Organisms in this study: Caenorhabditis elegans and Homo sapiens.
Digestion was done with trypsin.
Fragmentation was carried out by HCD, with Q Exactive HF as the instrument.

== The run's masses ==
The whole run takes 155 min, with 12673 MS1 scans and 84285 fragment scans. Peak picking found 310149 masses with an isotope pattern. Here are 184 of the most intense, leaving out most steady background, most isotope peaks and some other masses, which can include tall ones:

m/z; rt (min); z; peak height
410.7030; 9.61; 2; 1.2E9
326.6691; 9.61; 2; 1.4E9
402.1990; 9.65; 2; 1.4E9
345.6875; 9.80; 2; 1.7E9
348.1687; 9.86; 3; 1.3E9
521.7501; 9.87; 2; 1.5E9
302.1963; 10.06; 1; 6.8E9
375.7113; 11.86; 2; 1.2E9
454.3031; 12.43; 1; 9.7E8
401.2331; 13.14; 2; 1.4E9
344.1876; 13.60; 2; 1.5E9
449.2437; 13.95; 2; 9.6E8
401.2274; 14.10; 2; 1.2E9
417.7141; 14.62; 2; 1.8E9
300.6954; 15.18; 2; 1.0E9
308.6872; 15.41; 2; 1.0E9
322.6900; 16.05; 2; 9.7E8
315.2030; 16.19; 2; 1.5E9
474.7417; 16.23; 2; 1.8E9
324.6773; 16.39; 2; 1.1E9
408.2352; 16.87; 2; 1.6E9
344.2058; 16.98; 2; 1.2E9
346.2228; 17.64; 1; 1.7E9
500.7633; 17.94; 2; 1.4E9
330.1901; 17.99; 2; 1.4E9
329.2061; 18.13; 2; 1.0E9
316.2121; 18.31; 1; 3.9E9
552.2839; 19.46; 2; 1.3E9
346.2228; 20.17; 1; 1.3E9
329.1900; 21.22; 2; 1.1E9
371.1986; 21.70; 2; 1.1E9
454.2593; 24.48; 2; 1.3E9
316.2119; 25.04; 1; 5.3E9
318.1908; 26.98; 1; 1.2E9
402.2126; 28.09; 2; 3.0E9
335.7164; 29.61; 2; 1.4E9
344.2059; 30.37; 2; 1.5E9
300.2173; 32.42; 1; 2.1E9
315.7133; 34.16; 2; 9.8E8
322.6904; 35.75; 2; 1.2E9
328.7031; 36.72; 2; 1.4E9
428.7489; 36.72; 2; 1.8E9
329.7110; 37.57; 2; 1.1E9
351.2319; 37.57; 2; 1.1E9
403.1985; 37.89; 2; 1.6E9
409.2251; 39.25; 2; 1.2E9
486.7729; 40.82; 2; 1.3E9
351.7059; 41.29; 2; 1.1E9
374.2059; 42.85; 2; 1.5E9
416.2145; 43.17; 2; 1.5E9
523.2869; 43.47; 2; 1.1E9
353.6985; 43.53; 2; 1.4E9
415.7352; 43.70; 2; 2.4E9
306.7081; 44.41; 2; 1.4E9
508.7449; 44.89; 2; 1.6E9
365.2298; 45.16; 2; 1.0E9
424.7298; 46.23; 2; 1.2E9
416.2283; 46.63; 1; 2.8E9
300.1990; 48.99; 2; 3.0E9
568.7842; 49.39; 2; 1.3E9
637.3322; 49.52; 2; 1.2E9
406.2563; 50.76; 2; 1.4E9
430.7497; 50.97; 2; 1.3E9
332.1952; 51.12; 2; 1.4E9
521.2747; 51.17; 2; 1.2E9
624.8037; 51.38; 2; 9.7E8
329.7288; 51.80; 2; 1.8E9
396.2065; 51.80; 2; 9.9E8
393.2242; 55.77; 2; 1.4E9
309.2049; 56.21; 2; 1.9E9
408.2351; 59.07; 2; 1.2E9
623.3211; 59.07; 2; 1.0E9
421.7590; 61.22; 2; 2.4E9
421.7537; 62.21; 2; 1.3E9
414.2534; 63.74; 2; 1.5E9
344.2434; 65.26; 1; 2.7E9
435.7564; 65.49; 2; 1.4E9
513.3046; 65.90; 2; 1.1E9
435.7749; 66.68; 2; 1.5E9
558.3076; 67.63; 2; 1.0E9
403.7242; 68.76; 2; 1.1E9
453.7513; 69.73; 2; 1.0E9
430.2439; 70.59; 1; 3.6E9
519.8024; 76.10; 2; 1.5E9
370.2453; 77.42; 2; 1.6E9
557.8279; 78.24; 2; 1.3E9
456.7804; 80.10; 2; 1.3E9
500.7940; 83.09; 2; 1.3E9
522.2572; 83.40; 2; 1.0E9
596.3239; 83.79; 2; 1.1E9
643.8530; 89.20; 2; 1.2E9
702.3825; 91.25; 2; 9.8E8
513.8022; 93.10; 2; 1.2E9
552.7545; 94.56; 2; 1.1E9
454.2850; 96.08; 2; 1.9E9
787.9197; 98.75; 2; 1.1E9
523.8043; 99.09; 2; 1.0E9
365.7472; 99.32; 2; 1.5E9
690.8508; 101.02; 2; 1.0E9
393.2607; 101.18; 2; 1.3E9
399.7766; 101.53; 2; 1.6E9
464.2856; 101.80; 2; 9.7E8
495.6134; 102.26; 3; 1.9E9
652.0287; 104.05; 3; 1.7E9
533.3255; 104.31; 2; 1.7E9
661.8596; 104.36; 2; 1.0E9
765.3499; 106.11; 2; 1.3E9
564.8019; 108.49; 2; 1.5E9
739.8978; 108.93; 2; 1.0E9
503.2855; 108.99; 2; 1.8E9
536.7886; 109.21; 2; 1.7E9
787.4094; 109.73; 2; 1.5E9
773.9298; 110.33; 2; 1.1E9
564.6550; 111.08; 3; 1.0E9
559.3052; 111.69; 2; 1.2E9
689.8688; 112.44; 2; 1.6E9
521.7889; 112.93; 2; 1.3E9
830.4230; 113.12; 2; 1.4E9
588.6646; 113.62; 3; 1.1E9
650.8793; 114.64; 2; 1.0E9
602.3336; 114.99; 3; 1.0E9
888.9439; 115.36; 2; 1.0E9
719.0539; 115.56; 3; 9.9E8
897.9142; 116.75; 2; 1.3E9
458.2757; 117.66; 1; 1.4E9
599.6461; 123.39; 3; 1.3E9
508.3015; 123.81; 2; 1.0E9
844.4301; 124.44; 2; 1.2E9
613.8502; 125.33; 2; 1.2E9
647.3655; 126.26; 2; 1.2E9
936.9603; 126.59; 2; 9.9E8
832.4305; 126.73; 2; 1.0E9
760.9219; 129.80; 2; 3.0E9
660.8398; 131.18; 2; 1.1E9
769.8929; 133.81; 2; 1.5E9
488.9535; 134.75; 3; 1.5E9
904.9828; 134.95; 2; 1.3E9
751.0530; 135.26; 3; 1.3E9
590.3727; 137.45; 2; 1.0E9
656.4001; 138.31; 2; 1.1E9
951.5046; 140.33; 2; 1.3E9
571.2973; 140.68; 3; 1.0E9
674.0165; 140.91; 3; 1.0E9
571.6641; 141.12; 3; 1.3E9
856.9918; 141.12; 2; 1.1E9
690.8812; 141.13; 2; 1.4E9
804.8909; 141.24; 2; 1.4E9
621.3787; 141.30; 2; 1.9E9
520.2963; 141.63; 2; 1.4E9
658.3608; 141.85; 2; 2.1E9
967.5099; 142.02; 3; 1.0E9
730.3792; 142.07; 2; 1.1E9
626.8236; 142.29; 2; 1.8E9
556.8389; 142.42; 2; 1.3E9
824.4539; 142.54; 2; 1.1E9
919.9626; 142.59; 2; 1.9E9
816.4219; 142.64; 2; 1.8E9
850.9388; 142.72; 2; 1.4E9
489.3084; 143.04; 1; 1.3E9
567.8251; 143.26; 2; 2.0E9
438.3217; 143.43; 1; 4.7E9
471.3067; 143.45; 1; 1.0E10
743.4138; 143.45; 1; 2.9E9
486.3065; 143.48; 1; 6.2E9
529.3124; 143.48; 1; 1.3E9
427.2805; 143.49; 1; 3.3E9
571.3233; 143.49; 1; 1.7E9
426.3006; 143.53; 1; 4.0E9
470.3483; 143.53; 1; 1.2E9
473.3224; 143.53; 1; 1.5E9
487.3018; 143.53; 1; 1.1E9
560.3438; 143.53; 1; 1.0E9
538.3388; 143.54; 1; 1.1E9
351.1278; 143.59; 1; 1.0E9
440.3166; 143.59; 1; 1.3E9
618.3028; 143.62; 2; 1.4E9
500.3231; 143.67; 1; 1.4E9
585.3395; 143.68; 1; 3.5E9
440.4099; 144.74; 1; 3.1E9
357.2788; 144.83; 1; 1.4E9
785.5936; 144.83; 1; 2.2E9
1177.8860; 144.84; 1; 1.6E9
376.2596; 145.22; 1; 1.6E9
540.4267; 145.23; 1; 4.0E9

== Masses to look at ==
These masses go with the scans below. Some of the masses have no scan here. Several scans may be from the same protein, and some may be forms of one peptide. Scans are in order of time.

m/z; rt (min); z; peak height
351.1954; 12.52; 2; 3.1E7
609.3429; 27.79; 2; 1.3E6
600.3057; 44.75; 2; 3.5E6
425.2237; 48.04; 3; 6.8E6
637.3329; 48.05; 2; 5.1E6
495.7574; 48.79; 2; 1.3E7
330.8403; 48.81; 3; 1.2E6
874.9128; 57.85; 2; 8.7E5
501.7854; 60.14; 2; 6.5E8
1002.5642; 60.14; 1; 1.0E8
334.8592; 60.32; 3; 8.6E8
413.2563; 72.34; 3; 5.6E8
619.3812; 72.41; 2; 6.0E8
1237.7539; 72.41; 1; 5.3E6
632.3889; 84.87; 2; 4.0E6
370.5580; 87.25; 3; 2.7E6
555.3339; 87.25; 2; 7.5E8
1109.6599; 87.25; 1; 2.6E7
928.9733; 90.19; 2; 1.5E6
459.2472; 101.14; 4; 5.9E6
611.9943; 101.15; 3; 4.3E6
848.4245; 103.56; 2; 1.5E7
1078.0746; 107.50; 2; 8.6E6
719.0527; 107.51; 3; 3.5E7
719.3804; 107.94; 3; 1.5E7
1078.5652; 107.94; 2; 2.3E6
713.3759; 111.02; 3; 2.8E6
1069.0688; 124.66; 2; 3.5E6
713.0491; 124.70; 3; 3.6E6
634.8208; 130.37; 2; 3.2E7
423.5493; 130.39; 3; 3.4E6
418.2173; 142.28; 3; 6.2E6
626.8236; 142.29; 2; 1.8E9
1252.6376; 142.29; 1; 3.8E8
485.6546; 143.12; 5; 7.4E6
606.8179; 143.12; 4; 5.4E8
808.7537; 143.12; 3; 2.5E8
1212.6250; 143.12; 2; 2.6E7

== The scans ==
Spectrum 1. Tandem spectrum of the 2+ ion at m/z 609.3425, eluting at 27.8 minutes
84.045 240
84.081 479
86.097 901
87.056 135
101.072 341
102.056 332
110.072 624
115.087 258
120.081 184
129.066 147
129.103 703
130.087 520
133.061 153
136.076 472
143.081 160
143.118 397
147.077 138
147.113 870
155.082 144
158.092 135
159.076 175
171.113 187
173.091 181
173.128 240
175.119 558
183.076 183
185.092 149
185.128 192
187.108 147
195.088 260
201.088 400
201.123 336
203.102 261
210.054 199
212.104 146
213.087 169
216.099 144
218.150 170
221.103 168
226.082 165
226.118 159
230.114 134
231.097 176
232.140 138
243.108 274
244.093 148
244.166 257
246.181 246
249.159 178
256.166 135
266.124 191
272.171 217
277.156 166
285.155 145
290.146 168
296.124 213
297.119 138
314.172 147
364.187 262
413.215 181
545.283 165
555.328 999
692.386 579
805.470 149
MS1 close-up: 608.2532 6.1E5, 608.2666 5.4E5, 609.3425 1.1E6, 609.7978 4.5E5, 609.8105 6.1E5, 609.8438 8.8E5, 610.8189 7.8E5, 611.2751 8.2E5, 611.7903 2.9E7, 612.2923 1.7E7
Peptide: GINQLHPK[Carboxymethyl]PR, leaning
From: Large ribosomal subunit protein uL30 (rpl-7, O01802), if the peptide is right
Peak annotations: {"175.12": "y1 +R", "272.17": "y2 +P", "555.33": "y4 +PK[Carboxymethyl]", "692.39": "y5 +H", "805.47": "y6 +L", "171.11": "b2 +GI", "285.16": "b3 +N", "413.22": "b4 +Q", "158.09": "y1-NH3", "143.12": "a2", "84.05": "imm Q-NH3", "86.10": "imm L/I", "87.06": "imm N", "101.07": "imm Q", "110.07": "imm H"}

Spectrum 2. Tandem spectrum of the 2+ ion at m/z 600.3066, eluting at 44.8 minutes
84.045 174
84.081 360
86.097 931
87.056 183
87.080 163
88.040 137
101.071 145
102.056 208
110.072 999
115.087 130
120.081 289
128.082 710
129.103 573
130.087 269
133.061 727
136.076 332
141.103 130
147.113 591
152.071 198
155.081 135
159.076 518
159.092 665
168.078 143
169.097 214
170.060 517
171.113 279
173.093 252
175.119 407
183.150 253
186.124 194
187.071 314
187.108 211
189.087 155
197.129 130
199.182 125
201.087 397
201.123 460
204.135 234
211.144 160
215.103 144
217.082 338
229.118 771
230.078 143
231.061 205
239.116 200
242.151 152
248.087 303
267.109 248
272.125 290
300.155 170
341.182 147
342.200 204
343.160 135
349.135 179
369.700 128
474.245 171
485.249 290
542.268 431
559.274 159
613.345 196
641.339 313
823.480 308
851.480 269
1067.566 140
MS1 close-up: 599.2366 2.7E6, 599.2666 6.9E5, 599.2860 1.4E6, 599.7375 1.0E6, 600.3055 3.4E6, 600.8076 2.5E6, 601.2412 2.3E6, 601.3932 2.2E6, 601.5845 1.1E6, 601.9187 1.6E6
Peptide: VDGNRVPITDN, confident
From: Large ribosomal subunit protein uL30 (rpl-7, O01802)
Peak annotations: {"133.06": "y1 +N", "248.09": "y2 +D", "349.14": "y3 +T", "559.27": "y5 +PI", "215.10": "b2 +VD", "272.13": "b3 +G", "542.27": "b5 +NR", "641.34": "b6 +V", "369.70": "b7++ +P", "851.48": "b8 +I", "1067.57": "b10 +TD", "230.08": "y2-H2O", "231.06": "y2-NH3", "187.11": "a2", "613.35": "a6", "823.48": "a8", "86.10": "imm L/I", "87.06": "imm N", "88.04": "imm D"}

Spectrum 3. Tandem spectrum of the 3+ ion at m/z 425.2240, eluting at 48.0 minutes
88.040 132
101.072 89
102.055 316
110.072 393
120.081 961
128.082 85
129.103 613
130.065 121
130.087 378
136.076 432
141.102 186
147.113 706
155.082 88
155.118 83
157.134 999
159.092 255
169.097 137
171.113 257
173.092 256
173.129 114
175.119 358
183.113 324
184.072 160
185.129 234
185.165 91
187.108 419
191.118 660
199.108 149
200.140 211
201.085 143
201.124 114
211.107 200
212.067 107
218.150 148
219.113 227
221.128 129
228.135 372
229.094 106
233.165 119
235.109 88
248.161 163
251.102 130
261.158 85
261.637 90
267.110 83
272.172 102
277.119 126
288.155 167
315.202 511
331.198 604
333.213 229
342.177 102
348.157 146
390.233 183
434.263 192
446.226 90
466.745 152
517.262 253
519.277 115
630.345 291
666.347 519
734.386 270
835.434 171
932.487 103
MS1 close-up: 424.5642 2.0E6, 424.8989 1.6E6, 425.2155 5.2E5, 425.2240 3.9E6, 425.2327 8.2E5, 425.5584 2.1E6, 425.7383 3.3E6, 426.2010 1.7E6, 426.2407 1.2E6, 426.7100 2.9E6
Peptide: LNNPTGGWTK[Carboxymethyl]K, leaning
From: Large ribosomal subunit protein uL30 (rpl-7, O01802), if the peptide is right
Peak annotations: {"147.11": "y1 +K", "333.21": "y2 +K[Carboxymethyl]", "434.26": "y3 +T", "734.39": "y6 +GGW", "835.43": "y7 +T", "932.49": "y8 +P", "466.75": "y8++", "228.14": "b2 +LN", "342.18": "b3 +N", "129.10": "y1-H2O", "130.09": "y1-NH3", "315.20": "y2-H2O", "211.11": "b2-NH3", "200.14": "a2", "159.09": "imm W"}

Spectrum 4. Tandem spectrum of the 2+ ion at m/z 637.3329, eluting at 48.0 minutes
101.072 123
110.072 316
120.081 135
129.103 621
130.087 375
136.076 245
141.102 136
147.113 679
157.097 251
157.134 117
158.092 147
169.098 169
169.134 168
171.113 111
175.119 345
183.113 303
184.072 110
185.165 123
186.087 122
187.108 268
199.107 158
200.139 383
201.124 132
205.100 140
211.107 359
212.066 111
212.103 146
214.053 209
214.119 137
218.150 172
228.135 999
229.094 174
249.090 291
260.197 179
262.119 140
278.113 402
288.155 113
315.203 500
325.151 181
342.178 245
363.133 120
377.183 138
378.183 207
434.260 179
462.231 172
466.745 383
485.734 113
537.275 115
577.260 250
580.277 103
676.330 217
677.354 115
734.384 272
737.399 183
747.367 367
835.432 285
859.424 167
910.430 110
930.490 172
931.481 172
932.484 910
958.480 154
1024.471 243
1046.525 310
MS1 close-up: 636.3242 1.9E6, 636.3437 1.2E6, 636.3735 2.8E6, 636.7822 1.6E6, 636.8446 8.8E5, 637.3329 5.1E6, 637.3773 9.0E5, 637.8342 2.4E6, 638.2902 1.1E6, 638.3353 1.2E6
Peptide: LNNPTGGWTK[Carboxymethyl]K, leaning
From: Large ribosomal subunit protein uL30 (rpl-7, O01802), if the peptide is right
Peak annotations: {"147.11": "y1 +K", "434.26": "y3 +TK[Carboxymethyl]", "734.38": "y6 +GGW", "835.43": "y7 +T", "932.48": "y8 +P", "466.75": "y8++", "1046.53": "y9 +N", "228.14": "b2 +LN", "342.18": "b3 +N", "129.10": "y1-H2O", "130.09": "y1-NH3", "315.20": "y2-H2O", "211.11": "b2-NH3", "325.15": "b3-NH3", "580.28": "b6-NH3", "200.14": "a2"}

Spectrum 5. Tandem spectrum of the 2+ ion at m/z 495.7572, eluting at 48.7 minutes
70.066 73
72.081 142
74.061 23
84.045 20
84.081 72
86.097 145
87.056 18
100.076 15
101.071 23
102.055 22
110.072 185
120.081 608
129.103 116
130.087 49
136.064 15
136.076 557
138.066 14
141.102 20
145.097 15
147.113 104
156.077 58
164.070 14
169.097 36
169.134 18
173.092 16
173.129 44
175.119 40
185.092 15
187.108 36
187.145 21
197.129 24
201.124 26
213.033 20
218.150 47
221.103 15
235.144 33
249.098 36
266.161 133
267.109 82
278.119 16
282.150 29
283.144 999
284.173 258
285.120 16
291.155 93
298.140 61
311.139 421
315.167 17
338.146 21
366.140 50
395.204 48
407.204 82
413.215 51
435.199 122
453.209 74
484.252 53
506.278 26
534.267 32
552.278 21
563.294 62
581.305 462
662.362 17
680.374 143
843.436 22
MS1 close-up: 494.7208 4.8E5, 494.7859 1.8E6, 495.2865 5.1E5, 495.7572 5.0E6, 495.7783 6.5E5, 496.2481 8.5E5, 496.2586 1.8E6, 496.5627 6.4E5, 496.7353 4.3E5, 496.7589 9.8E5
Peptide: FYVPAEHK, confident
From: Large ribosomal subunit protein uL30 (rpl-7, O01802)
Peak annotations: {"147.11": "y1 +K", "284.17": "y2 +H", "413.22": "y3 +E", "484.25": "y4 +A", "581.31": "y5 +P", "291.16": "y5++", "680.37": "y6 +V", "843.44": "y7 +Y", "311.14": "b2 +FY", "129.10": "y1-H2O", "130.09": "y1-NH3", "266.16": "y2-H2O", "395.20": "y3-H2O", "563.29": "y5-H2O", "282.15": "y5-H2O++", "662.36": "y6-H2O", "283.14": "a2", "141.10": "PA-CO internal", "169.10": "PA internal", "169.13": "VP-CO internal", "197.13": "VP internal", "249.10": "EH-H2O internal", "267.11": "EH internal", "298.14": "PAE internal", "338.15": "AEH internal", "435.20": "PAEH internal", "70.07": "imm P", "72.08": "imm V", "84.05": "imm E-H2O", "84.08": "imm K-NH3", "102.06": "imm E", "110.07": "imm H", "120.08": "imm F", "136.08": "imm Y"}

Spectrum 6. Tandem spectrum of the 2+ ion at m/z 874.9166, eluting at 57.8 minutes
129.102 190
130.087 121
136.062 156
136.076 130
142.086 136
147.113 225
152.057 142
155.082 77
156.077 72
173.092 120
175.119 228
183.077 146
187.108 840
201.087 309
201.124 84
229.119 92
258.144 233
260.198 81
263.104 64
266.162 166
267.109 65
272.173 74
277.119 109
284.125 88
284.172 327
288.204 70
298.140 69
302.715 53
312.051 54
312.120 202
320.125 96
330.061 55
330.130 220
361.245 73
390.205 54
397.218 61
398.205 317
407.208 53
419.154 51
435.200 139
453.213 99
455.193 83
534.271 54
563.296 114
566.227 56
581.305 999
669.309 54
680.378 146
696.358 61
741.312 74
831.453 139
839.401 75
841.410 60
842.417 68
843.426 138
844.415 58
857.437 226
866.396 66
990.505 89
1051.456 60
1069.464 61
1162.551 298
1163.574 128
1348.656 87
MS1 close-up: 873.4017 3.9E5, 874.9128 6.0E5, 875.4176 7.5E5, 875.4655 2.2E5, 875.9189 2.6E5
Compared with scan 5, the neutral mass is about 758.32 Da heavier. Shared peaks include that scan's y1, y2, y5 and y6.
Peptide: EAEAK[Carboxymethyl]GDFYVPAEHK, leaning
From: Large ribosomal subunit protein uL30 (rpl-7, O01802), if the peptide is right
Peak annotations: {"147.11": "y1 +K", "284.17": "y2 +H", "581.31": "y5 +PAE", "680.38": "y6 +V", "990.51": "y8 +FY", "1162.55": "y10 +GD", "1348.66": "y11 +K[Carboxymethyl]", "201.09": "b2 +EA", "330.13": "b3 +E", "129.10": "y1-H2O", "130.09": "y1-NH3", "266.16": "y2-H2O", "563.30": "y5-H2O", "183.08": "b2-H2O", "312.12": "b3-H2O", "741.31": "b7-H2O", "173.09": "a2", "866.40": "precursor-NH3++", "258.14": "AK[Carboxymethyl] internal", "263.10": "DF internal", "267.11": "EH internal", "298.14": "PAE internal", "320.13": "GDF internal", "435.20": "PAEH internal", "136.08": "imm Y"}

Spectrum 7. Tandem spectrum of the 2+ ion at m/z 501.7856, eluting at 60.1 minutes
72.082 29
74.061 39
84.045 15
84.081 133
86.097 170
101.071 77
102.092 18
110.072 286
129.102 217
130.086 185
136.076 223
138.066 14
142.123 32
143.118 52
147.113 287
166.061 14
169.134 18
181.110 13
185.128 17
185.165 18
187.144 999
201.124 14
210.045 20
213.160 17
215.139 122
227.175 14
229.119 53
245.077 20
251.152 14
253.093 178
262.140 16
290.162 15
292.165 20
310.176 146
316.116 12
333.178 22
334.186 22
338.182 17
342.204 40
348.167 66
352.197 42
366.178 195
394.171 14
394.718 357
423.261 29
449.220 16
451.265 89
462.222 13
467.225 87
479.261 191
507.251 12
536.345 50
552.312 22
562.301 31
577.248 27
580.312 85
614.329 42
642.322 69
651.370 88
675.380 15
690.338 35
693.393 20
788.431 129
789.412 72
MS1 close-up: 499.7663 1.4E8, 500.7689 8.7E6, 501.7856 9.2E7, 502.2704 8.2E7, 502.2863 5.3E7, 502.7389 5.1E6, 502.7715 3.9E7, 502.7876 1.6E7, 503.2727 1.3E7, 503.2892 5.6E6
Peptide: TIHDLLYK, confident
From: Large ribosomal subunit protein uL30 (rpl-7, O01802)
Peak annotations: {"147.11": "y1 +K", "310.18": "y2 +Y", "423.26": "y3 +L", "536.35": "y4 +L", "651.37": "y5 +D", "788.43": "y6 +H", "394.72": "y6++", "451.27": "y7++ +I", "215.14": "b2 +TI", "352.20": "b3 +H", "467.23": "b4 +D", "580.31": "b5 +L", "693.39": "b6 +L", "129.10": "y1-H2O", "130.09": "y1-NH3", "292.17": "y2-H2O", "334.19": "b3-H2O", "562.30": "b5-H2O", "675.38": "b6-H2O", "74.06": "a1", "187.14": "a2", "552.31": "a5", "201.12": "DL-CO internal", "227.18": "LL internal", "229.12": "DL internal", "251.15": "IH internal", "253.09": "HD internal", "342.20": "DLL internal", "366.18": "IHD internal", "479.26": "IHDL internal", "84.08": "imm K-NH3", "86.10": "imm L/I", "110.07": "imm H", "136.08": "imm Y"}

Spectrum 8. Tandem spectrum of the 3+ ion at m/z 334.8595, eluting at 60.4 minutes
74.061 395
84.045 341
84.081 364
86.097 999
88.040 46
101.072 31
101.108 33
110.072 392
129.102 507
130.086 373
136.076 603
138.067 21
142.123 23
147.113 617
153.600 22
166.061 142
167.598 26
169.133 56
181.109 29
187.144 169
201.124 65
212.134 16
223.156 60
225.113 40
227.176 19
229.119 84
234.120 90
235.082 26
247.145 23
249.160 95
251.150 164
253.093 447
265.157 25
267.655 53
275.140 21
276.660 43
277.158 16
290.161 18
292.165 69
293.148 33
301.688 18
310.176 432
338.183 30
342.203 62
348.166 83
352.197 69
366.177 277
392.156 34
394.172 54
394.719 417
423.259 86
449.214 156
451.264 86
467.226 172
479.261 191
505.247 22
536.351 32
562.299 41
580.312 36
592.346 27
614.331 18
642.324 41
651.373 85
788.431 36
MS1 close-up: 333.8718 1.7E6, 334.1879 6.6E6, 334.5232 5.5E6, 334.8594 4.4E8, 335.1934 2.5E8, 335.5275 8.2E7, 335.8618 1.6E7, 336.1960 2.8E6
The same neutral mass as scan 7, at another charge and at about the same time. The peaks in common include that scan's y1, y2, y3, y4, y5, y6, y6++ and y7++.
Peptide: TIHDLLYK, confident
From: Large ribosomal subunit protein uL30 (rpl-7, O01802)
Peak annotations: {"147.11": "y1 +K", "74.06": "y1++", "310.18": "y2 +Y", "423.26": "y3 +L", "212.13": "y3++", "536.35": "y4 +L", "651.37": "y5 +D", "788.43": "y6 +H", "394.72": "y6++", "451.26": "y7++ +I", "352.20": "b3 +TIH", "467.23": "b4 +D", "234.12": "b4++", "580.31": "b5 +L", "129.10": "y1-H2O", "130.09": "y1-NH3", "292.17": "y2-H2O", "293.15": "y2-NH3", "167.60": "b3-H2O++", "449.21": "b4-H2O", "225.11": "b4-H2O++", "562.30": "b5-H2O", "187.14": "a2", "201.12": "DL-CO internal", "223.16": "IH-CO internal", "227.18": "LL internal", "229.12": "DL internal", "251.15": "IH internal", "253.09": "HD internal", "342.20": "DLL internal", "366.18": "IHD internal", "479.26": "IHDL internal", "84.08": "imm K-NH3", "86.10": "imm L/I", "88.04": "imm D", "101.11": "imm K", "110.07": "imm H", "136.08": "imm Y"}

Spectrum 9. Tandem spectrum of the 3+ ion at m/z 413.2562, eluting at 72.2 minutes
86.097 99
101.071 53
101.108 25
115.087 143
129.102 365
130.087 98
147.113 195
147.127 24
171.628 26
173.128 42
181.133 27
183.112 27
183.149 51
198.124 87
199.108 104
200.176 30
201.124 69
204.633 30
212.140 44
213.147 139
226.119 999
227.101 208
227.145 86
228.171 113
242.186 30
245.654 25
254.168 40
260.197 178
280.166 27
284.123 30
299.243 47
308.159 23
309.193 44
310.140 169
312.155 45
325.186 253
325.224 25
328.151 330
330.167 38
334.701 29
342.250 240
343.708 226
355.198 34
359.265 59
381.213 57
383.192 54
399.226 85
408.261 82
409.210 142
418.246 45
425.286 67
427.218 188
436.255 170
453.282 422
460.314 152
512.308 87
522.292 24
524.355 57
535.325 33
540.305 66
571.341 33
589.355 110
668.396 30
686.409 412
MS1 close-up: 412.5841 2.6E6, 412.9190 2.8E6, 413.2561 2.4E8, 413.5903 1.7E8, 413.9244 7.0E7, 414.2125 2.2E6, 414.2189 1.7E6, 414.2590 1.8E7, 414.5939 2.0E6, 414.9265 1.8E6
Peptide: KVPQVPETVLK, confident
From: Large ribosomal subunit protein uL30 (rpl-7, O01802)
Peak annotations: {"147.11": "y1 +K", "260.20": "y2 +L", "359.27": "y3 +V", "460.31": "y4 +T", "589.36": "y5 +E", "686.41": "y6 +P", "343.71": "y6++", "228.17": "b2 +KV", "325.22": "b3 +P", "453.28": "b4 +Q", "227.15": "b4++", "129.10": "y1-H2O", "130.09": "y1-NH3", "242.19": "y2-H2O", "571.34": "y5-H2O", "668.40": "y6-H2O", "334.70": "y6-H2O++", "436.26": "b4-NH3", "535.33": "b5-NH3", "381.21": "b7-NH3++", "101.11": "a1", "200.18": "a2", "425.29": "a4", "310.14": "PET-H2O internal", "312.16": "ETV-H2O internal", "325.19": "VPQ internal", "328.15": "PET internal", "330.17": "ETV internal", "427.22": "VPET internal", "540.31": "PETVL internal", "86.10": "imm L/I", "101.07": "imm Q"}

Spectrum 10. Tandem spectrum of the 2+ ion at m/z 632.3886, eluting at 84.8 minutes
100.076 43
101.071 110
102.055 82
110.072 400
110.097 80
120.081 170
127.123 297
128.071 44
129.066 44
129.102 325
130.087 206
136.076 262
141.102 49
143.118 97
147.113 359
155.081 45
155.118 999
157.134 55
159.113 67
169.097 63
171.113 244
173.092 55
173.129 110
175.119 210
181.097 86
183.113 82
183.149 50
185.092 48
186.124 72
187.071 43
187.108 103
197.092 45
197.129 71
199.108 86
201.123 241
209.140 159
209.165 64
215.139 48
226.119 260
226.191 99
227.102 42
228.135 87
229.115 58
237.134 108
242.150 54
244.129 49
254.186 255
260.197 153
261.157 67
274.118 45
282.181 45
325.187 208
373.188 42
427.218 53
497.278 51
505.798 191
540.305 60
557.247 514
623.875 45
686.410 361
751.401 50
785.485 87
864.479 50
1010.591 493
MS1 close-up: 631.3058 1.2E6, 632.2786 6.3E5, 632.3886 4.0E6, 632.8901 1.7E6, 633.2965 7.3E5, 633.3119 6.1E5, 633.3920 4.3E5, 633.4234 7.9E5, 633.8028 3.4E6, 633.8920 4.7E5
Peptide: [Delta:H(2)C(2)]-KVPQVPETVLK, tentative
From: Large ribosomal subunit protein uL30 (rpl-7, O01802), if the peptide is right
Peak annotations: {"147.11": "y1 +K", "260.20": "y2 +L", "686.41": "y6", "785.49": "y7 +V", "1010.59": "y9 +PQ", "505.80": "y9++", "155.12": "b1 +[Delta:H(2)C(2)]-K", "254.19": "b2 +V", "129.10": "y1-H2O", "130.09": "y1-NH3", "127.12": "a1", "226.19": "a2", "623.88": "precursor-NH3++", "325.19": "VPQ internal", "427.22": "VPET internal", "540.31": "PETVL internal", "101.07": "imm Q", "102.06": "imm E"}

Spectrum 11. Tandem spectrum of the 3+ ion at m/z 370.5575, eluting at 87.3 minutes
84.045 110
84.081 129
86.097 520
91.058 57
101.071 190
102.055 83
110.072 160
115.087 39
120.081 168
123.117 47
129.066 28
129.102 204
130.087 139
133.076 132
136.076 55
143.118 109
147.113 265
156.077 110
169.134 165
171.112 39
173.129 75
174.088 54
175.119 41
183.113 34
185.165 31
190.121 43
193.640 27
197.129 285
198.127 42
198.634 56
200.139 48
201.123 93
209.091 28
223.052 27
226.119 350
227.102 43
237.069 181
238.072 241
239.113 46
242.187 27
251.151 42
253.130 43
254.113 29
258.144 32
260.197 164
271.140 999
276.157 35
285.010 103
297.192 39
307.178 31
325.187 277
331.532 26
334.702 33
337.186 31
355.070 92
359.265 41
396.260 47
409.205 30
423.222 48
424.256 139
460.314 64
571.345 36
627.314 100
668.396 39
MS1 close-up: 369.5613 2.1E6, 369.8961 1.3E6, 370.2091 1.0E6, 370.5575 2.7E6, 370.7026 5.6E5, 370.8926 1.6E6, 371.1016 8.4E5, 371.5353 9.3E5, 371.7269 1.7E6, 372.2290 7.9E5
Compared with scan 9, this peptide measures about 128.10 Da lighter. Shared peaks include scan 9's y1, y2, y3 and y4. Shifted by that mass: that scan's b3 to 197.13 (b2 here), b4 to 325.19 (b3 here).
Peptide: VPQVPETVLK, confident
From: Large ribosomal subunit protein uL30 (rpl-7, O01802)
Peak annotations: {"147.11": "y1 +K", "260.20": "y2 +L", "359.27": "y3 +V", "460.31": "y4 +T", "197.13": "b2 +VP", "325.19": "b3 +Q", "424.26": "b4 +V", "129.10": "y1-H2O", "130.09": "y1-NH3", "242.19": "y2-H2O", "571.35": "y5-H2O", "668.40": "y6-H2O", "334.70": "y6-H2O++", "307.18": "b3-H2O", "169.13": "a2", "297.19": "a3", "396.26": "a4", "84.05": "imm E-H2O", "84.08": "imm K-NH3", "86.10": "imm L/I", "101.07": "imm Q", "102.06": "imm E"}

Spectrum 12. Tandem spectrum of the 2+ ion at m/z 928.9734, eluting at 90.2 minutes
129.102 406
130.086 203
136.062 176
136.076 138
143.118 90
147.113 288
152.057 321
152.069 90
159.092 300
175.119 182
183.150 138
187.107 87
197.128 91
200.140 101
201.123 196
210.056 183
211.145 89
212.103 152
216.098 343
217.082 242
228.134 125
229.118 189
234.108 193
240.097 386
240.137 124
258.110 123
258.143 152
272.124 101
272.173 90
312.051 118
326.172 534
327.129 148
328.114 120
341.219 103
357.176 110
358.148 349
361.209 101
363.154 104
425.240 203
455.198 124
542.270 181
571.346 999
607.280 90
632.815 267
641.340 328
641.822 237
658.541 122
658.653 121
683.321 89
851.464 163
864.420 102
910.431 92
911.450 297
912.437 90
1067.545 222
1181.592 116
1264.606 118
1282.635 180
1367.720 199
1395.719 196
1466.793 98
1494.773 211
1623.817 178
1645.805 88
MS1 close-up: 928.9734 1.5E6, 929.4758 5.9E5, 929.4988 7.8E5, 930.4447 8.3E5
Compared with scan 2, the neutral mass is about 657.33 Da heavier. The peaks in common include that scan's b3, b5, b6, b8 and b10.
Peptide: VDGNRVPITDNTIVEQS, confident
From: Large ribosomal subunit protein uL30 (rpl-7, O01802)
Peak annotations: {"234.11": "y2 +QS", "363.15": "y3 +E", "272.12": "b3 +VDG", "542.27": "b5 +NR", "641.34": "b6 +V", "851.46": "b8 +PI", "1067.55": "b10 +TD", "1181.59": "b11 +N", "1282.64": "b12 +T", "641.82": "b12++", "1395.72": "b13 +I", "1494.77": "b14 +V", "1623.82": "b15 +E", "216.10": "y2-H2O", "217.08": "y2-NH3", "632.82": "b12-H2O++", "187.11": "a2", "1367.72": "a13", "1466.79": "a14", "357.18": "VEQ internal"}

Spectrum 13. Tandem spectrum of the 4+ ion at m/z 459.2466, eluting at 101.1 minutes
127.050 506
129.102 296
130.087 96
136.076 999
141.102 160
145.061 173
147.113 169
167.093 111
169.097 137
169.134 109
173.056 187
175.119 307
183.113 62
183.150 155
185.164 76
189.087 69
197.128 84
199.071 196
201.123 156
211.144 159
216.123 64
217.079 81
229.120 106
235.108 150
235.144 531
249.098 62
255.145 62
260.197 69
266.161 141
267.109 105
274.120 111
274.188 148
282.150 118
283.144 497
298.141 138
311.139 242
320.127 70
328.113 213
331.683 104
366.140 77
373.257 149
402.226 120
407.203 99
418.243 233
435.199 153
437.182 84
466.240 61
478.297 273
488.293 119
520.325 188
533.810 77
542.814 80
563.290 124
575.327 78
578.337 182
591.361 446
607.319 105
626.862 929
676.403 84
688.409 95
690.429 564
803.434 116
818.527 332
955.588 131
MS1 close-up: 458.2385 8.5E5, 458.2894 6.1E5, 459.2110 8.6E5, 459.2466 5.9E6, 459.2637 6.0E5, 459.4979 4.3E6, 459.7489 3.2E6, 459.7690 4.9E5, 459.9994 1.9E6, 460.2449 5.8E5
Peptide: GDFYVPAEHKVAFVVR, confident
From: Large ribosomal subunit protein uL30 (rpl-7, O01802)
Peak annotations: {"175.12": "y1 +R", "274.19": "y2 +V", "373.26": "y3 +V", "520.33": "y4 +F", "591.36": "y5 +A", "690.43": "y6 +V", "818.53": "y7 +K", "955.59": "y8 +H", "478.30": "y8++", "542.81": "y9++ +E", "578.34": "y10++ +A", "626.86": "y11++ +P", "418.24": "y11+++", "676.40": "y12++ +V", "173.06": "b2 +GD", "320.13": "b3 +F", "533.81": "y9-H2O++", "145.06": "a2", "141.10": "PA-CO internal", "169.10": "PA internal", "169.13": "VP-CO internal", "197.13": "VP internal", "249.10": "EH-H2O internal", "266.16": "HK internal", "267.11": "EH internal", "283.14": "FY-CO internal", "298.14": "PAE internal", "311.14": "FY internal", "435.20": "PAEH internal", "466.24": "AEHK internal", "136.08": "imm Y"}

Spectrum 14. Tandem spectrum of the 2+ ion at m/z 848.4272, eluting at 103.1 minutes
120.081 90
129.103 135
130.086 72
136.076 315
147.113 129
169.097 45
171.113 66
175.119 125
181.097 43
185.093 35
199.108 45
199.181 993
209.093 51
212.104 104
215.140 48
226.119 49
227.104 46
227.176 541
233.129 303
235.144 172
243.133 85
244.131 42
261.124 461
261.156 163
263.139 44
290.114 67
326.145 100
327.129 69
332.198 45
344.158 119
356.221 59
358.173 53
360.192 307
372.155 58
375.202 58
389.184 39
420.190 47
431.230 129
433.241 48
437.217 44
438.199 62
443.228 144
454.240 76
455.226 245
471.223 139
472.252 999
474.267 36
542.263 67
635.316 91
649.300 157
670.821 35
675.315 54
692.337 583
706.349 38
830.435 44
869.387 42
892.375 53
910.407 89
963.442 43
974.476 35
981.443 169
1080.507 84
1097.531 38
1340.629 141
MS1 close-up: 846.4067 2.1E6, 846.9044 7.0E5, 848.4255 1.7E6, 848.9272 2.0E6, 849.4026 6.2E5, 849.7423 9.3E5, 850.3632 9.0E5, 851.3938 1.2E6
Peptide: IIEPYVAW[Dioxidation]GYPNNK, fairly confident
From: Large ribosomal subunit protein uL30 (rpl-7, O01802)
Peak annotations: {"147.11": "y1 +K", "261.16": "y2 +N", "375.20": "y3 +N", "472.25": "y4 +P", "635.32": "y5 +Y", "692.34": "y6 +G", "910.41": "y7 +W[Dioxidation]", "981.44": "y8 +A", "1080.51": "y9 +V", "1340.63": "y11 +PY", "670.82": "y11++", "227.18": "b2 +II", "356.22": "b3 +E", "129.10": "y1-H2O", "130.09": "y1-NH3", "244.13": "y2-NH3", "358.17": "y3-NH3", "454.24": "y4-H2O", "455.23": "y4-NH3", "675.32": "y6-NH3", "199.18": "a2", "171.11": "VA internal", "199.11": "EP-CO internal", "209.09": "EP-H2O internal", "212.10": "PN internal", "215.14": "IE-CO internal", "227.10": "EP internal", "233.13": "PY-CO internal", "235.14": "YV-CO internal", "243.13": "IE internal", "261.12": "PY internal", "263.14": "YV internal", "290.11": "AW[Dioxidation] internal", "326.15": "PNN internal", "360.19": "PYV internal", "389.18": "VAW[Dioxidation] internal", "431.23": "PYVA internal", "649.30": "PYVAW[Dioxidation] internal", "136.08": "imm Y"}

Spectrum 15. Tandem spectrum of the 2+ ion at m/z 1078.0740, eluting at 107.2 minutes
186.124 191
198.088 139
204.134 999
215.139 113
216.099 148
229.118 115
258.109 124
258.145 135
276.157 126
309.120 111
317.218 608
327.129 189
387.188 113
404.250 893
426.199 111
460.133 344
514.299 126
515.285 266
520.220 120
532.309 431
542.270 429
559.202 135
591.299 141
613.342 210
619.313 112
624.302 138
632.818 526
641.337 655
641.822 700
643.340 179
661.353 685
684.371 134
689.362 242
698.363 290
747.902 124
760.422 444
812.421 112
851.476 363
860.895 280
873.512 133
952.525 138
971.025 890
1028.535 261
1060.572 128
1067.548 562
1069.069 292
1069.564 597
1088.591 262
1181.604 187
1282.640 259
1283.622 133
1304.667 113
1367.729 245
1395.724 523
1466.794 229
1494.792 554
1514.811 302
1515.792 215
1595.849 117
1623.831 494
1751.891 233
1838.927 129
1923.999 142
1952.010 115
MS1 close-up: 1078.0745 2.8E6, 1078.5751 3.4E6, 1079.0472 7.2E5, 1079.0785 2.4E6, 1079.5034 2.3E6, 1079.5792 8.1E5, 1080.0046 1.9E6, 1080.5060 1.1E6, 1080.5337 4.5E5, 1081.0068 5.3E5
Compared with scan 12, this peptide measures about 298.20 Da heavier. The peaks in common include scan 12's b6, b8, b10, b12, b12++, b13, b14 and b15. Shifted by that mass: that scan's y2 to 532.31 (y5 here), y3 to 661.35 (y6 here).
Peptide: VDGNRVPITDNTIVEQSLGK, confident
From: Large ribosomal subunit protein uL30 (rpl-7, O01802)
Peak annotations: {"204.13": "y2 +GK", "317.22": "y3 +L", "404.25": "y4 +S", "532.31": "y5 +Q", "661.35": "y6 +E", "760.42": "y7 +V", "873.51": "y8 +I", "1088.59": "y10 +NT", "1304.67": "y12 +TD", "1514.81": "y14 +PI", "971.03": "y18++", "1028.54": "y19++ +D", "542.27": "b5", "641.34": "b6 +V", "851.48": "b8 +PI", "952.53": "b9 +T", "1067.55": "b10 +D", "591.30": "b11++ +N", "1282.64": "b12 +T", "641.82": "b12++", "1395.72": "b13 +I", "698.36": "b13++", "1494.79": "b14 +V", "747.90": "b14++", "1623.83": "b15 +E", "812.42": "b15++", "1751.89": "b16 +Q", "1838.93": "b17 +S", "1952.01": "b18 +L", "186.12": "y2-H2O", "514.30": "y5-H2O", "515.29": "y5-NH3", "643.34": "y6-H2O", "1924.00": "y18-NH3", "632.82": "b12-H2O++", "689.36": "b13-H2O++", "613.34": "a6", "1367.73": "a13", "1466.79": "a14", "1595.85": "a15", "1069.07": "precursor-H2O++", "1069.56": "precursor-NH3++", "198.09": "NT-H2O internal", "215.14": "IT internal", "216.10": "NT internal", "229.12": "VE internal", "258.11": "EQ internal", "258.15": "SLG internal"}

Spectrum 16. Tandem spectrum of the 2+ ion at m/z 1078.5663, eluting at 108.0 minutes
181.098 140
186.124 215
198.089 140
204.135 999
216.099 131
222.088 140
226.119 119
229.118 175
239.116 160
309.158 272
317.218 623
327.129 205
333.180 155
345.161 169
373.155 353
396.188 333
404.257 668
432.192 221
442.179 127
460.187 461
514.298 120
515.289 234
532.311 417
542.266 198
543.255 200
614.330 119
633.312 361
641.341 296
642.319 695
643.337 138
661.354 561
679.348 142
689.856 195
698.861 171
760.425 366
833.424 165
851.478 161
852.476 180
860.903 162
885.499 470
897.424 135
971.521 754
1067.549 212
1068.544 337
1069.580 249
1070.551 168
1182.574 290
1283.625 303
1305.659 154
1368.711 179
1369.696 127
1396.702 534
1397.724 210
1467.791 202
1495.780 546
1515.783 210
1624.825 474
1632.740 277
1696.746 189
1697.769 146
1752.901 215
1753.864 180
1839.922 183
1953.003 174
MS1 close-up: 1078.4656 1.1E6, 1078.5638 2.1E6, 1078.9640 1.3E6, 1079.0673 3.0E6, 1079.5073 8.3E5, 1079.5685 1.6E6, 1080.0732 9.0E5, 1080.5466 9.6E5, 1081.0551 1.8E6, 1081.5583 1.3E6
Relative to scan 15, this peptide measures about 0.98 Da heavier. Shared peaks include scan 15's b8, b10, y2, y3, y4, y5, y6 and y7. Shifted by that mass, divided by the ion's charge: scan 15's b12 to 1283.63, b12++ to 642.32, b13 to 1396.70, b13++ to 698.86, b14 to 1495.78.
Peptide: VDGNRVPITDN[Deamidated]TIVEQSLGK, fairly confident
From: Large ribosomal subunit protein uL30 (rpl-7, O01802)
Peak annotations: {"204.14": "y2 +GK", "317.22": "y3 +L", "404.26": "y4 +S", "532.31": "y5 +Q", "661.35": "y6 +E", "760.43": "y7 +V", "1305.66": "y12", "1515.78": "y14 +PI", "971.52": "y18++", "542.27": "b5", "641.34": "b6 +V", "851.48": "b8 +PI", "1067.55": "b10 +TD", "1182.57": "b11 +N[Deamidated]", "1283.63": "b12 +T", "642.32": "b12++", "1396.70": "b13 +I", "698.86": "b13++", "1495.78": "b14 +V", "1624.83": "b15 +E", "1752.90": "b16 +Q", "1839.92": "b17 +S", "1953.00": "b18 +L", "186.12": "y2-H2O", "514.30": "y5-H2O", "515.29": "y5-NH3", "643.34": "y6-H2O", "633.31": "b12-H2O++", "689.86": "b13-H2O++", "1368.71": "a13", "1467.79": "a14", "198.09": "QS-H2O internal", "216.10": "QS internal", "229.12": "VE internal"}

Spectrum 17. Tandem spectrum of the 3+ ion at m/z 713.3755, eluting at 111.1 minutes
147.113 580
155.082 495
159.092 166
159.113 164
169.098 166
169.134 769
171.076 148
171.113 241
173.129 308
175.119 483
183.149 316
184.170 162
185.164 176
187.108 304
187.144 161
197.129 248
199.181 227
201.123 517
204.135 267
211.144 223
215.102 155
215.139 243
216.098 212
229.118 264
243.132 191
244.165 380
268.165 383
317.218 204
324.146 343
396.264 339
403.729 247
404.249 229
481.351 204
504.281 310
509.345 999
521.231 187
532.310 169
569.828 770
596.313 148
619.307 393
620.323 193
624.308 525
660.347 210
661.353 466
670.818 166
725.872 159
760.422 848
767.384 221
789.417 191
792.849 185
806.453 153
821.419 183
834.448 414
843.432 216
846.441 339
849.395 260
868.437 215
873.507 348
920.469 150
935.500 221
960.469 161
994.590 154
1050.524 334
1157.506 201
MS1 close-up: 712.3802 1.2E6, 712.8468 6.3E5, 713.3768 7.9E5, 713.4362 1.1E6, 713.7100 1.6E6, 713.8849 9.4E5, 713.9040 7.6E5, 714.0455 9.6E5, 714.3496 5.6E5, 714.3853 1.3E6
Compared with scan 15, the neutral mass is about 17.03 Da lighter. Shared peaks include scan 15's y2, y3, y4, y5, y6, y7 and y8. Moved by the same mass: scan 15's b6 to 624.31, b8 to 834.45, b9 to 935.50, b10 to 1050.52.
Peptide: VDGN[Ammonia-loss]RVPITDNTIVEQSLGK, leaning
From: Large ribosomal subunit protein uL30 (rpl-7, O01802), if the peptide is right
Peak annotations: {"147.11": "y1 +K", "204.14": "y2 +G", "317.22": "y3 +L", "159.11": "y3++", "404.25": "y4 +S", "532.31": "y5 +Q", "661.35": "y6 +E", "760.42": "y7 +V", "873.51": "y8 +I", "215.10": "b2 +VD", "624.31": "b6", "834.45": "b8 +PI", "935.50": "b9 +T", "1050.52": "b10 +D", "187.11": "a2", "596.31": "a6", "806.45": "a8"}

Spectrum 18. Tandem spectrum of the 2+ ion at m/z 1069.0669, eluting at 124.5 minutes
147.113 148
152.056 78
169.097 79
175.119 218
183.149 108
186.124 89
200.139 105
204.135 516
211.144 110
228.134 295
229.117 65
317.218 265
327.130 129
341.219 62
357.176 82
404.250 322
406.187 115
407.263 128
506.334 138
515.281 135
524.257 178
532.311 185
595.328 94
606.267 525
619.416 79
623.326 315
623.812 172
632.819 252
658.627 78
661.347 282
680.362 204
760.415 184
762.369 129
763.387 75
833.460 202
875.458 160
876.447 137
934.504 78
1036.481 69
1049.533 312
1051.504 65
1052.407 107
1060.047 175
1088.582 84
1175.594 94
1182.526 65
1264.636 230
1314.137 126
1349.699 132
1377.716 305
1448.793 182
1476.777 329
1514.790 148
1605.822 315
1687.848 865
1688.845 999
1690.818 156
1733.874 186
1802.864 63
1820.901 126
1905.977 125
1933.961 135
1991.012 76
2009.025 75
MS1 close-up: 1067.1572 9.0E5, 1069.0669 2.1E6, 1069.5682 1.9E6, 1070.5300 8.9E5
Against scan 15, this peptide measures about 18.01 Da lighter. Shared peaks include scan 15's y2, y3, y4, y5, y6, y7, y10 and y14. Shifted by that mass: scan 15's b5 to 524.26, b6 to 623.33, b8 to 833.46, b9 to 934.50, b10 to 1049.53.
Peptide: VD[Dehydrated]GNRVPITDNTIVEQSLGK, leaning
From: Large ribosomal subunit protein uL30 (rpl-7, O01802), if the peptide is right
Peak annotations: {"147.11": "y1 +K", "204.14": "y2 +G", "317.22": "y3 +L", "404.25": "y4 +S", "532.31": "y5 +Q", "661.35": "y6 +E", "760.42": "y7 +V", "1088.58": "y10 +NTI", "1514.79": "y14", "524.26": "b5", "623.33": "b6 +V", "833.46": "b8 +PI", "934.50": "b9 +T", "1049.53": "b10 +D", "1264.64": "b12 +NT", "632.82": "b12++", "1377.72": "b13 +I", "1476.78": "b14 +V", "1605.82": "b15 +E", "1733.87": "b16 +Q", "1820.90": "b17 +S", "1933.96": "b18 +L", "1991.01": "b19 +G", "186.12": "y2-H2O", "515.28": "y5-NH3", "623.81": "b12-H2O++", "680.36": "b13-H2O++", "169.10": "a2", "595.33": "a6", "1060.05": "precursor-H2O++", "183.15": "PI-CO internal", "211.14": "PI internal", "229.12": "VE internal", "357.18": "VEQ internal"}

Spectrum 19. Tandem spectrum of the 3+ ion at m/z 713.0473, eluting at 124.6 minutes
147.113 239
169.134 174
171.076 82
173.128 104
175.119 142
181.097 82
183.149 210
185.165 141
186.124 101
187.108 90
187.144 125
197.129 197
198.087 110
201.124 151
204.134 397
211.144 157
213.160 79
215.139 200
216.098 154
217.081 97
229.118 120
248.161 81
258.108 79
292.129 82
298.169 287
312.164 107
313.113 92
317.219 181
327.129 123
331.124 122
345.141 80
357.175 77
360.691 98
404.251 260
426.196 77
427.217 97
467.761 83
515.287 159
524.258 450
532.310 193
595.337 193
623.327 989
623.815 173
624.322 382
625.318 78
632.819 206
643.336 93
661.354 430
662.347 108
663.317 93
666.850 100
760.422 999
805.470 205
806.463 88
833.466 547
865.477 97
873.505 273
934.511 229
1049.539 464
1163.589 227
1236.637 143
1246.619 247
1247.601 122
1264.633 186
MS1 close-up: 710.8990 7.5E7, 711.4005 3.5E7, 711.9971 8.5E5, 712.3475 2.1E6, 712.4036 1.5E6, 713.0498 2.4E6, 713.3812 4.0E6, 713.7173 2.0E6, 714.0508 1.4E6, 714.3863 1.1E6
Against scan 15, the neutral mass is about 18.01 Da lighter. The peaks in common include that scan's y2, y3, y4, y5, y6, y7 and y8. Moved by the same mass: that scan's b5 to 524.26, b6 to 623.33, b8 to 833.47, b9 to 934.51, b10 to 1049.54.
Peptide: VD[Dehydrated]GNRVPITDNTIVEQSLGK, fairly confident
From: Large ribosomal subunit protein uL30 (rpl-7, O01802)
Peak annotations: {"147.11": "y1 +K", "204.13": "y2 +G", "317.22": "y3 +L", "404.25": "y4 +S", "532.31": "y5 +Q", "661.35": "y6 +E", "760.42": "y7 +V", "873.51": "y8 +I", "524.26": "b5", "623.33": "b6 +V", "312.16": "b6++", "360.69": "b7++ +P", "833.47": "b8 +I", "934.51": "b9 +T", "467.76": "b9++", "1049.54": "b10 +D", "1163.59": "b11 +N", "1264.63": "b12 +T", "632.82": "b12++", "186.12": "y2-H2O", "187.11": "y2-NH3", "515.29": "y5-NH3", "643.34": "y6-H2O", "1246.62": "b12-H2O", "1247.60": "b12-NH3", "623.82": "b12-H2O++", "805.47": "a8", "1236.64": "a12", "169.13": "VP-CO internal", "173.13": "SL-CO internal", "183.15": "PI-CO internal", "185.17": "IV-CO internal", "187.14": "IT-CO internal", "197.13": "VP internal", "198.09": "NT-H2O internal", "201.12": "SL internal", "211.14": "PI internal", "213.16": "IV internal", "215.14": "IT internal", "216.10": "NT internal", "217.08": "TD internal", "229.12": "VE internal", "258.11": "EQ internal", "313.11": "TDN-H2O internal", "327.13": "EQS-H2O internal", "331.12": "TDN internal", "345.14": "EQS internal", "357.18": "VEQ internal", "427.22": "PITD internal"}

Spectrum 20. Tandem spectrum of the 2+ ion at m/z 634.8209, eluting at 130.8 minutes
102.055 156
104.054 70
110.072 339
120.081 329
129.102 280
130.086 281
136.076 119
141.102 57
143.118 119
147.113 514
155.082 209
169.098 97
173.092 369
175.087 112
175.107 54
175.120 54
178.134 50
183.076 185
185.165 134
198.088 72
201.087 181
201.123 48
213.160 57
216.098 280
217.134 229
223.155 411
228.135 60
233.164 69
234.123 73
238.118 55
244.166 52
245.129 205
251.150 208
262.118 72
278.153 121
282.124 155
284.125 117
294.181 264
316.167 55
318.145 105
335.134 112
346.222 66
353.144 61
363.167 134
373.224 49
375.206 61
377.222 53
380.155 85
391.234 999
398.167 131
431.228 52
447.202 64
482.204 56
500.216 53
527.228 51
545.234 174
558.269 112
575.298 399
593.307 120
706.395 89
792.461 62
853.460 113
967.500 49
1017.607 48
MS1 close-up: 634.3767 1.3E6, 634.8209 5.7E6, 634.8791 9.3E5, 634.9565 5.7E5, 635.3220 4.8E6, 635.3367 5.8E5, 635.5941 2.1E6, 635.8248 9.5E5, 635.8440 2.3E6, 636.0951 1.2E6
Peptide: EATNFLW[Oxidation]PFK, fairly confident
From: Large ribosomal subunit protein uL30 (rpl-7, O01802)
Peak annotations: {"147.11": "y1 +K", "294.18": "y2 +F", "391.23": "y3 +P", "593.31": "y4 +W[Oxidation]", "706.40": "y5 +L", "853.46": "y6 +F", "967.50": "y7 +N", "201.09": "b2 +EA", "129.10": "y1-H2O", "130.09": "y1-NH3", "373.22": "y3-H2O", "575.30": "y4-H2O", "183.08": "b2-H2O", "284.13": "b3-H2O", "398.17": "b4-H2O", "545.23": "b5-H2O", "102.06": "a1", "173.09": "a2", "198.09": "TN-H2O internal", "216.10": "TN internal", "217.13": "PF-CO internal", "234.12": "NF-CO internal", "245.13": "PF internal", "262.12": "NF internal", "316.17": "LW[Oxidation] internal", "363.17": "TNF internal", "375.21": "NFL internal", "447.20": "W[Oxidation]PF internal", "120.08": "imm F"}

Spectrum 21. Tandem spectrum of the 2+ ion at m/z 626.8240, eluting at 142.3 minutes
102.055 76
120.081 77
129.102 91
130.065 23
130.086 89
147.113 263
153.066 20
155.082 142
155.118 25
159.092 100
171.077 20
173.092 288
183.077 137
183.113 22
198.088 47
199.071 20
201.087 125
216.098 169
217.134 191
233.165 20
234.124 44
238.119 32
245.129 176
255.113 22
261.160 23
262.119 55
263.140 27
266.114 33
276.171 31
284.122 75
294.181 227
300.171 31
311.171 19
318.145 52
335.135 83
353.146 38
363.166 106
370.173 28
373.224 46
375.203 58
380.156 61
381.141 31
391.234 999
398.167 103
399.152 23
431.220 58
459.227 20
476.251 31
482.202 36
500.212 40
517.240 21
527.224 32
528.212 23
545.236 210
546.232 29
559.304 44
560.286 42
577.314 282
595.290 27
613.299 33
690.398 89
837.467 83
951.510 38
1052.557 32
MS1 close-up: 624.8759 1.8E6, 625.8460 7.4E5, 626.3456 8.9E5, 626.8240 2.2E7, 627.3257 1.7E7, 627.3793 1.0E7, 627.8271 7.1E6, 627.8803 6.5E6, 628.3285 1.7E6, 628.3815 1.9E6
Against scan 20, this peptide measures about 15.99 Da lighter. Recurring here: that scan's b2, y1, y2 and y3. Moved by the same mass: scan 20's y4 to 577.31, y5 to 690.40, y6 to 837.47, y7 to 951.51.
Peptide: EATNFLWPFK, confident
From: Large ribosomal subunit protein uL30 (rpl-7, O01802)
Peak annotations: {"147.11": "y1 +K", "294.18": "y2 +F", "391.23": "y3 +P", "577.31": "y4 +W", "690.40": "y5 +L", "837.47": "y6 +F", "951.51": "y7 +N", "1052.56": "y8 +T", "201.09": "b2 +EA", "129.10": "y1-H2O", "130.09": "y1-NH3", "276.17": "y2-H2O", "373.22": "y3-H2O", "559.30": "y4-H2O", "560.29": "y4-NH3", "183.08": "b2-H2O", "284.12": "b3-H2O", "398.17": "b4-H2O", "399.15": "b4-NH3", "545.24": "b5-H2O", "102.06": "a1", "173.09": "a2", "198.09": "TN-H2O internal", "216.10": "TN internal", "217.13": "PF-CO internal", "233.17": "FL-CO internal", "234.12": "NF-CO internal", "245.13": "PF internal", "261.16": "FL internal", "262.12": "NF internal", "300.17": "LW internal", "363.17": "TNF internal", "375.20": "NFL internal", "476.25": "TNFL internal", "120.08": "imm F", "159.09": "imm W"}

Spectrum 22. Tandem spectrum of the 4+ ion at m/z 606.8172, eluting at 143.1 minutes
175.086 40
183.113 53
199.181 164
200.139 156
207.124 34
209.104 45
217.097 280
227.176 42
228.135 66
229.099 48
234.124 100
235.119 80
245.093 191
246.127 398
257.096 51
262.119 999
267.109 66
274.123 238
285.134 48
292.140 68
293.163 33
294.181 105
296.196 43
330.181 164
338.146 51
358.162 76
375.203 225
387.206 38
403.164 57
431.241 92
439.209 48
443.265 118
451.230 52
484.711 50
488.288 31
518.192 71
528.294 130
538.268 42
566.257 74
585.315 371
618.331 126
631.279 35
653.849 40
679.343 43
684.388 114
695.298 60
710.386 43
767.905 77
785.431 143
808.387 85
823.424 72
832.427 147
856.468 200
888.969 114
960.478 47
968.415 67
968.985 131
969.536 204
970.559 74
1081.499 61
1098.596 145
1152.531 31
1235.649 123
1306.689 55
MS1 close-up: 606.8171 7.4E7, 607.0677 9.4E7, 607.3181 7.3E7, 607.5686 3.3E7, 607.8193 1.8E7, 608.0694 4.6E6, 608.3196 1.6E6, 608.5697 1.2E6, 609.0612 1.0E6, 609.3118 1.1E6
Peptide: FNIIC[Carbamidomethyl]LEDLAHEIATVGPHFK, confident
From: Large ribosomal subunit protein uL30 (rpl-7, O01802)
Peak annotations: {"294.18": "y2 +FK", "431.24": "y3 +H", "528.29": "y4 +P", "585.32": "y5 +G", "293.16": "y5++", "684.39": "y6 +V", "785.43": "y7 +T", "856.47": "y8 +A", "1098.60": "y10 +EI", "1235.65": "y11 +H", "618.33": "y11++", "1306.69": "y12 +A", "653.85": "y12++", "710.39": "y13++ +L", "767.91": "y14++ +D", "832.43": "y15++ +E", "888.97": "y16++ +L", "968.99": "y17++ +C[Carbamidomethyl]", "262.12": "b2 +FN", "375.20": "b3 +I", "488.29": "b4 +I", "823.42": "y15-H2O++", "960.48": "y17-NH3++", "245.09": "b2-NH3", "234.12": "a2", "199.18": "II-CO internal", "200.14": "NI-CO internal", "207.12": "PH-CO internal", "209.10": "AH internal", "227.18": "II internal", "228.14": "NI internal", "235.12": "PH internal", "246.13": "IC[Carbamidomethyl]-CO internal", "267.11": "HE internal", "274.12": "IC[Carbamidomethyl] internal", "285.13": "HF internal", "292.14": "GPH internal", "338.15": "AHE internal", "358.16": "LED internal", "387.21": "IIC[Carbamidomethyl] internal", "403.16": "C[Carbamidomethyl]LE internal", "439.21": "GPHF internal", "451.23": "LAHE internal", "518.19": "C[Carbamidomethyl]LED internal"}

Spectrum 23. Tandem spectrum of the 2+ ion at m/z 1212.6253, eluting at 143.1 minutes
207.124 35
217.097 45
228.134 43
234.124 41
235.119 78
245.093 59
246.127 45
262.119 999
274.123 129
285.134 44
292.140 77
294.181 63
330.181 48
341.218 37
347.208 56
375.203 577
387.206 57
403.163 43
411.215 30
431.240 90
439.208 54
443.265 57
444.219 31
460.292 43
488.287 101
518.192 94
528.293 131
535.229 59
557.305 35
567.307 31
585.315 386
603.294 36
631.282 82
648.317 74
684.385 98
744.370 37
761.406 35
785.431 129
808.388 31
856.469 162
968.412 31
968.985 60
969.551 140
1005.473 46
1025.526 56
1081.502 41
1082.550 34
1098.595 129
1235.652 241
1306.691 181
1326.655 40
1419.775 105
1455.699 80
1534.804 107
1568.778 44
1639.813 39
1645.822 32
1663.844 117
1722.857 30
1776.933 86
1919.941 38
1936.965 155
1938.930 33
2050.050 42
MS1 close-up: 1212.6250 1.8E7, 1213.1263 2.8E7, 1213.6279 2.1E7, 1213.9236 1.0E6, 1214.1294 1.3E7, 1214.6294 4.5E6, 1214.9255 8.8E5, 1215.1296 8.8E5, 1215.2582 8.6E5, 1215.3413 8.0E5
Same neutral mass as scan 22, in a different charge state and at about the same time. The peaks in common include that scan's y5, y6, y7, y8, y10, y11, y12 and y17++.
Peptide: FNIIC[Carbamidomethyl]LEDLAHEIATVGPHFK, confident
From: Large ribosomal subunit protein uL30 (rpl-7, O01802)
Peak annotations: {"294.18": "y2 +FK", "431.24": "y3 +H", "528.29": "y4 +P", "585.32": "y5 +G", "684.39": "y6 +V", "785.43": "y7 +T", "856.47": "y8 +A", "969.55": "y9 +I", "1098.60": "y10 +E", "1235.65": "y11 +H", "1306.69": "y12 +A", "1419.78": "y13 +L", "1534.80": "y14 +D", "1663.84": "y15 +E", "1776.93": "y16 +L", "1936.97": "y17 +C[Carbamidomethyl]", "968.99": "y17++", "2050.05": "y18 +I", "1025.53": "y18++", "262.12": "b2 +FN", "375.20": "b3 +I", "488.29": "b4 +I", "648.32": "b5 +C[Carbamidomethyl]", "761.41": "b6 +L", "1005.47": "b8 +ED", "1326.66": "b11 +LAH", "1455.70": "b12 +E", "1568.78": "b13 +I", "1639.81": "b14 +A", "1645.82": "y15-H2O", "1919.94": "y17-NH3", "245.09": "b2-NH3", "744.37": "b6-NH3", "1722.86": "b15-H2O", "234.12": "a2", "347.21": "a3", "460.29": "a4", "207.12": "PH-CO internal", "228.13": "NI internal", "235.12": "PH internal", "246.13": "IC[Carbamidomethyl]-CO internal", "274.12": "IC[Carbamidomethyl] internal", "285.13": "HF internal", "292.14": "GPH internal", "341.22": "NII internal", "387.21": "IIC[Carbamidomethyl] internal", "403.16": "C[Carbamidomethyl]LE internal", "439.21": "GPHF internal", "518.19": "C[Carbamidomethyl]LED internal"}

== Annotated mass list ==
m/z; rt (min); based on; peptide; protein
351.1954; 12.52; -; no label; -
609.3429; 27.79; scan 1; GINQLHPK[Carboxymethyl]PR (uncertain); rpl-7, if the peptide is right
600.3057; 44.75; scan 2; VDGNRVPITDN; rpl-7
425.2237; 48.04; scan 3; LNNPTGGWTK[Carboxymethyl]K (uncertain); rpl-7, if the peptide is right
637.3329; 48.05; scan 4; LNNPTGGWTK[Carboxymethyl]K (uncertain); rpl-7, if the peptide is right
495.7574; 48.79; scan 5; FYVPAEHK; rpl-7
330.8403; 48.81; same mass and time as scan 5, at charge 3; FYVPAEHK; rpl-7
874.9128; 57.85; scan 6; EAEAK[Carboxymethyl]GDFYVPAEHK (uncertain); rpl-7, if the peptide is right
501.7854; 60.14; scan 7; TIHDLLYK; rpl-7
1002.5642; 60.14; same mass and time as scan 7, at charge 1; TIHDLLYK; rpl-7
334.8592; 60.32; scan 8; TIHDLLYK; rpl-7
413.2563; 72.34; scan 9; KVPQVPETVLK; rpl-7
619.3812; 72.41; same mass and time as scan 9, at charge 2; KVPQVPETVLK; rpl-7
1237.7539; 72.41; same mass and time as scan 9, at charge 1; KVPQVPETVLK; rpl-7
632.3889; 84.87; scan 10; [Delta:H(2)C(2)]-KVPQVPETVLK (only a guess); rpl-7, if the peptide is right
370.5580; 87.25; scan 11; VPQVPETVLK; rpl-7
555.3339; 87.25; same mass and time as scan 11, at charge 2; VPQVPETVLK; rpl-7
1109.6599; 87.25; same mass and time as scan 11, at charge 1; VPQVPETVLK; rpl-7
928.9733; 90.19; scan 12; VDGNRVPITDNTIVEQS; rpl-7
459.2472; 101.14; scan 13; GDFYVPAEHKVAFVVR; rpl-7
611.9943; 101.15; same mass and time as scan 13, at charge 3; GDFYVPAEHKVAFVVR; rpl-7
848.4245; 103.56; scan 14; IIEPYVAW[Dioxidation]GYPNNK; rpl-7
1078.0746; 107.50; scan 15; VDGNRVPITDNTIVEQSLGK; rpl-7
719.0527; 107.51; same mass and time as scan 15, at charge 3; VDGNRVPITDNTIVEQSLGK; rpl-7
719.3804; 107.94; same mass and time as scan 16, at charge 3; VDGNRVPITDN[Deamidated]TIVEQSLGK; rpl-7
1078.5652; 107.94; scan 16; VDGNRVPITDN[Deamidated]TIVEQSLGK; rpl-7
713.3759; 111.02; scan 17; VDGN[Ammonia-loss]RVPITDNTIVEQSLGK (uncertain); rpl-7, if the peptide is right
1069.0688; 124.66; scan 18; VD[Dehydrated]GNRVPITDNTIVEQSLGK (uncertain); rpl-7, if the peptide is right
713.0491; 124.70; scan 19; VD[Dehydrated]GNRVPITDNTIVEQSLGK; rpl-7
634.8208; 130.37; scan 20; EATNFLW[Oxidation]PFK; rpl-7
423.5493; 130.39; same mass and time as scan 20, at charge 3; EATNFLW[Oxidation]PFK; rpl-7
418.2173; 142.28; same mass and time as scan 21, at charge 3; EATNFLWPFK; rpl-7
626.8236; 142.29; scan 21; EATNFLWPFK; rpl-7
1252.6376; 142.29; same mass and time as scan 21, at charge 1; EATNFLWPFK; rpl-7
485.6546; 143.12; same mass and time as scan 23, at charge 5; FNIIC[Carbamidomethyl]LEDLAHEIATVGPHFK; rpl-7
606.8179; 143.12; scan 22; FNIIC[Carbamidomethyl]LEDLAHEIATVGPHFK; rpl-7
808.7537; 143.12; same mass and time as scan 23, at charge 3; FNIIC[Carbamidomethyl]LEDLAHEIATVGPHFK; rpl-7
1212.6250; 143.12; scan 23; FNIIC[Carbamidomethyl]LEDLAHEIATVGPHFK; rpl-7

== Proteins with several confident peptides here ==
- Scans 2, 5, 7, 8, 9, 11, 12, 13, 14, 15, 16, 19, 20, 21, 22 and 23: 11 peptides of Large ribosomal subunit protein uL30 (rpl-7, O01802). These scans cover residues 6-16, 75-90, 131-152 and 158-208 of its 244 residues. Scans 1, 3, 4, 6, 10, 17 and 18 may belong here too.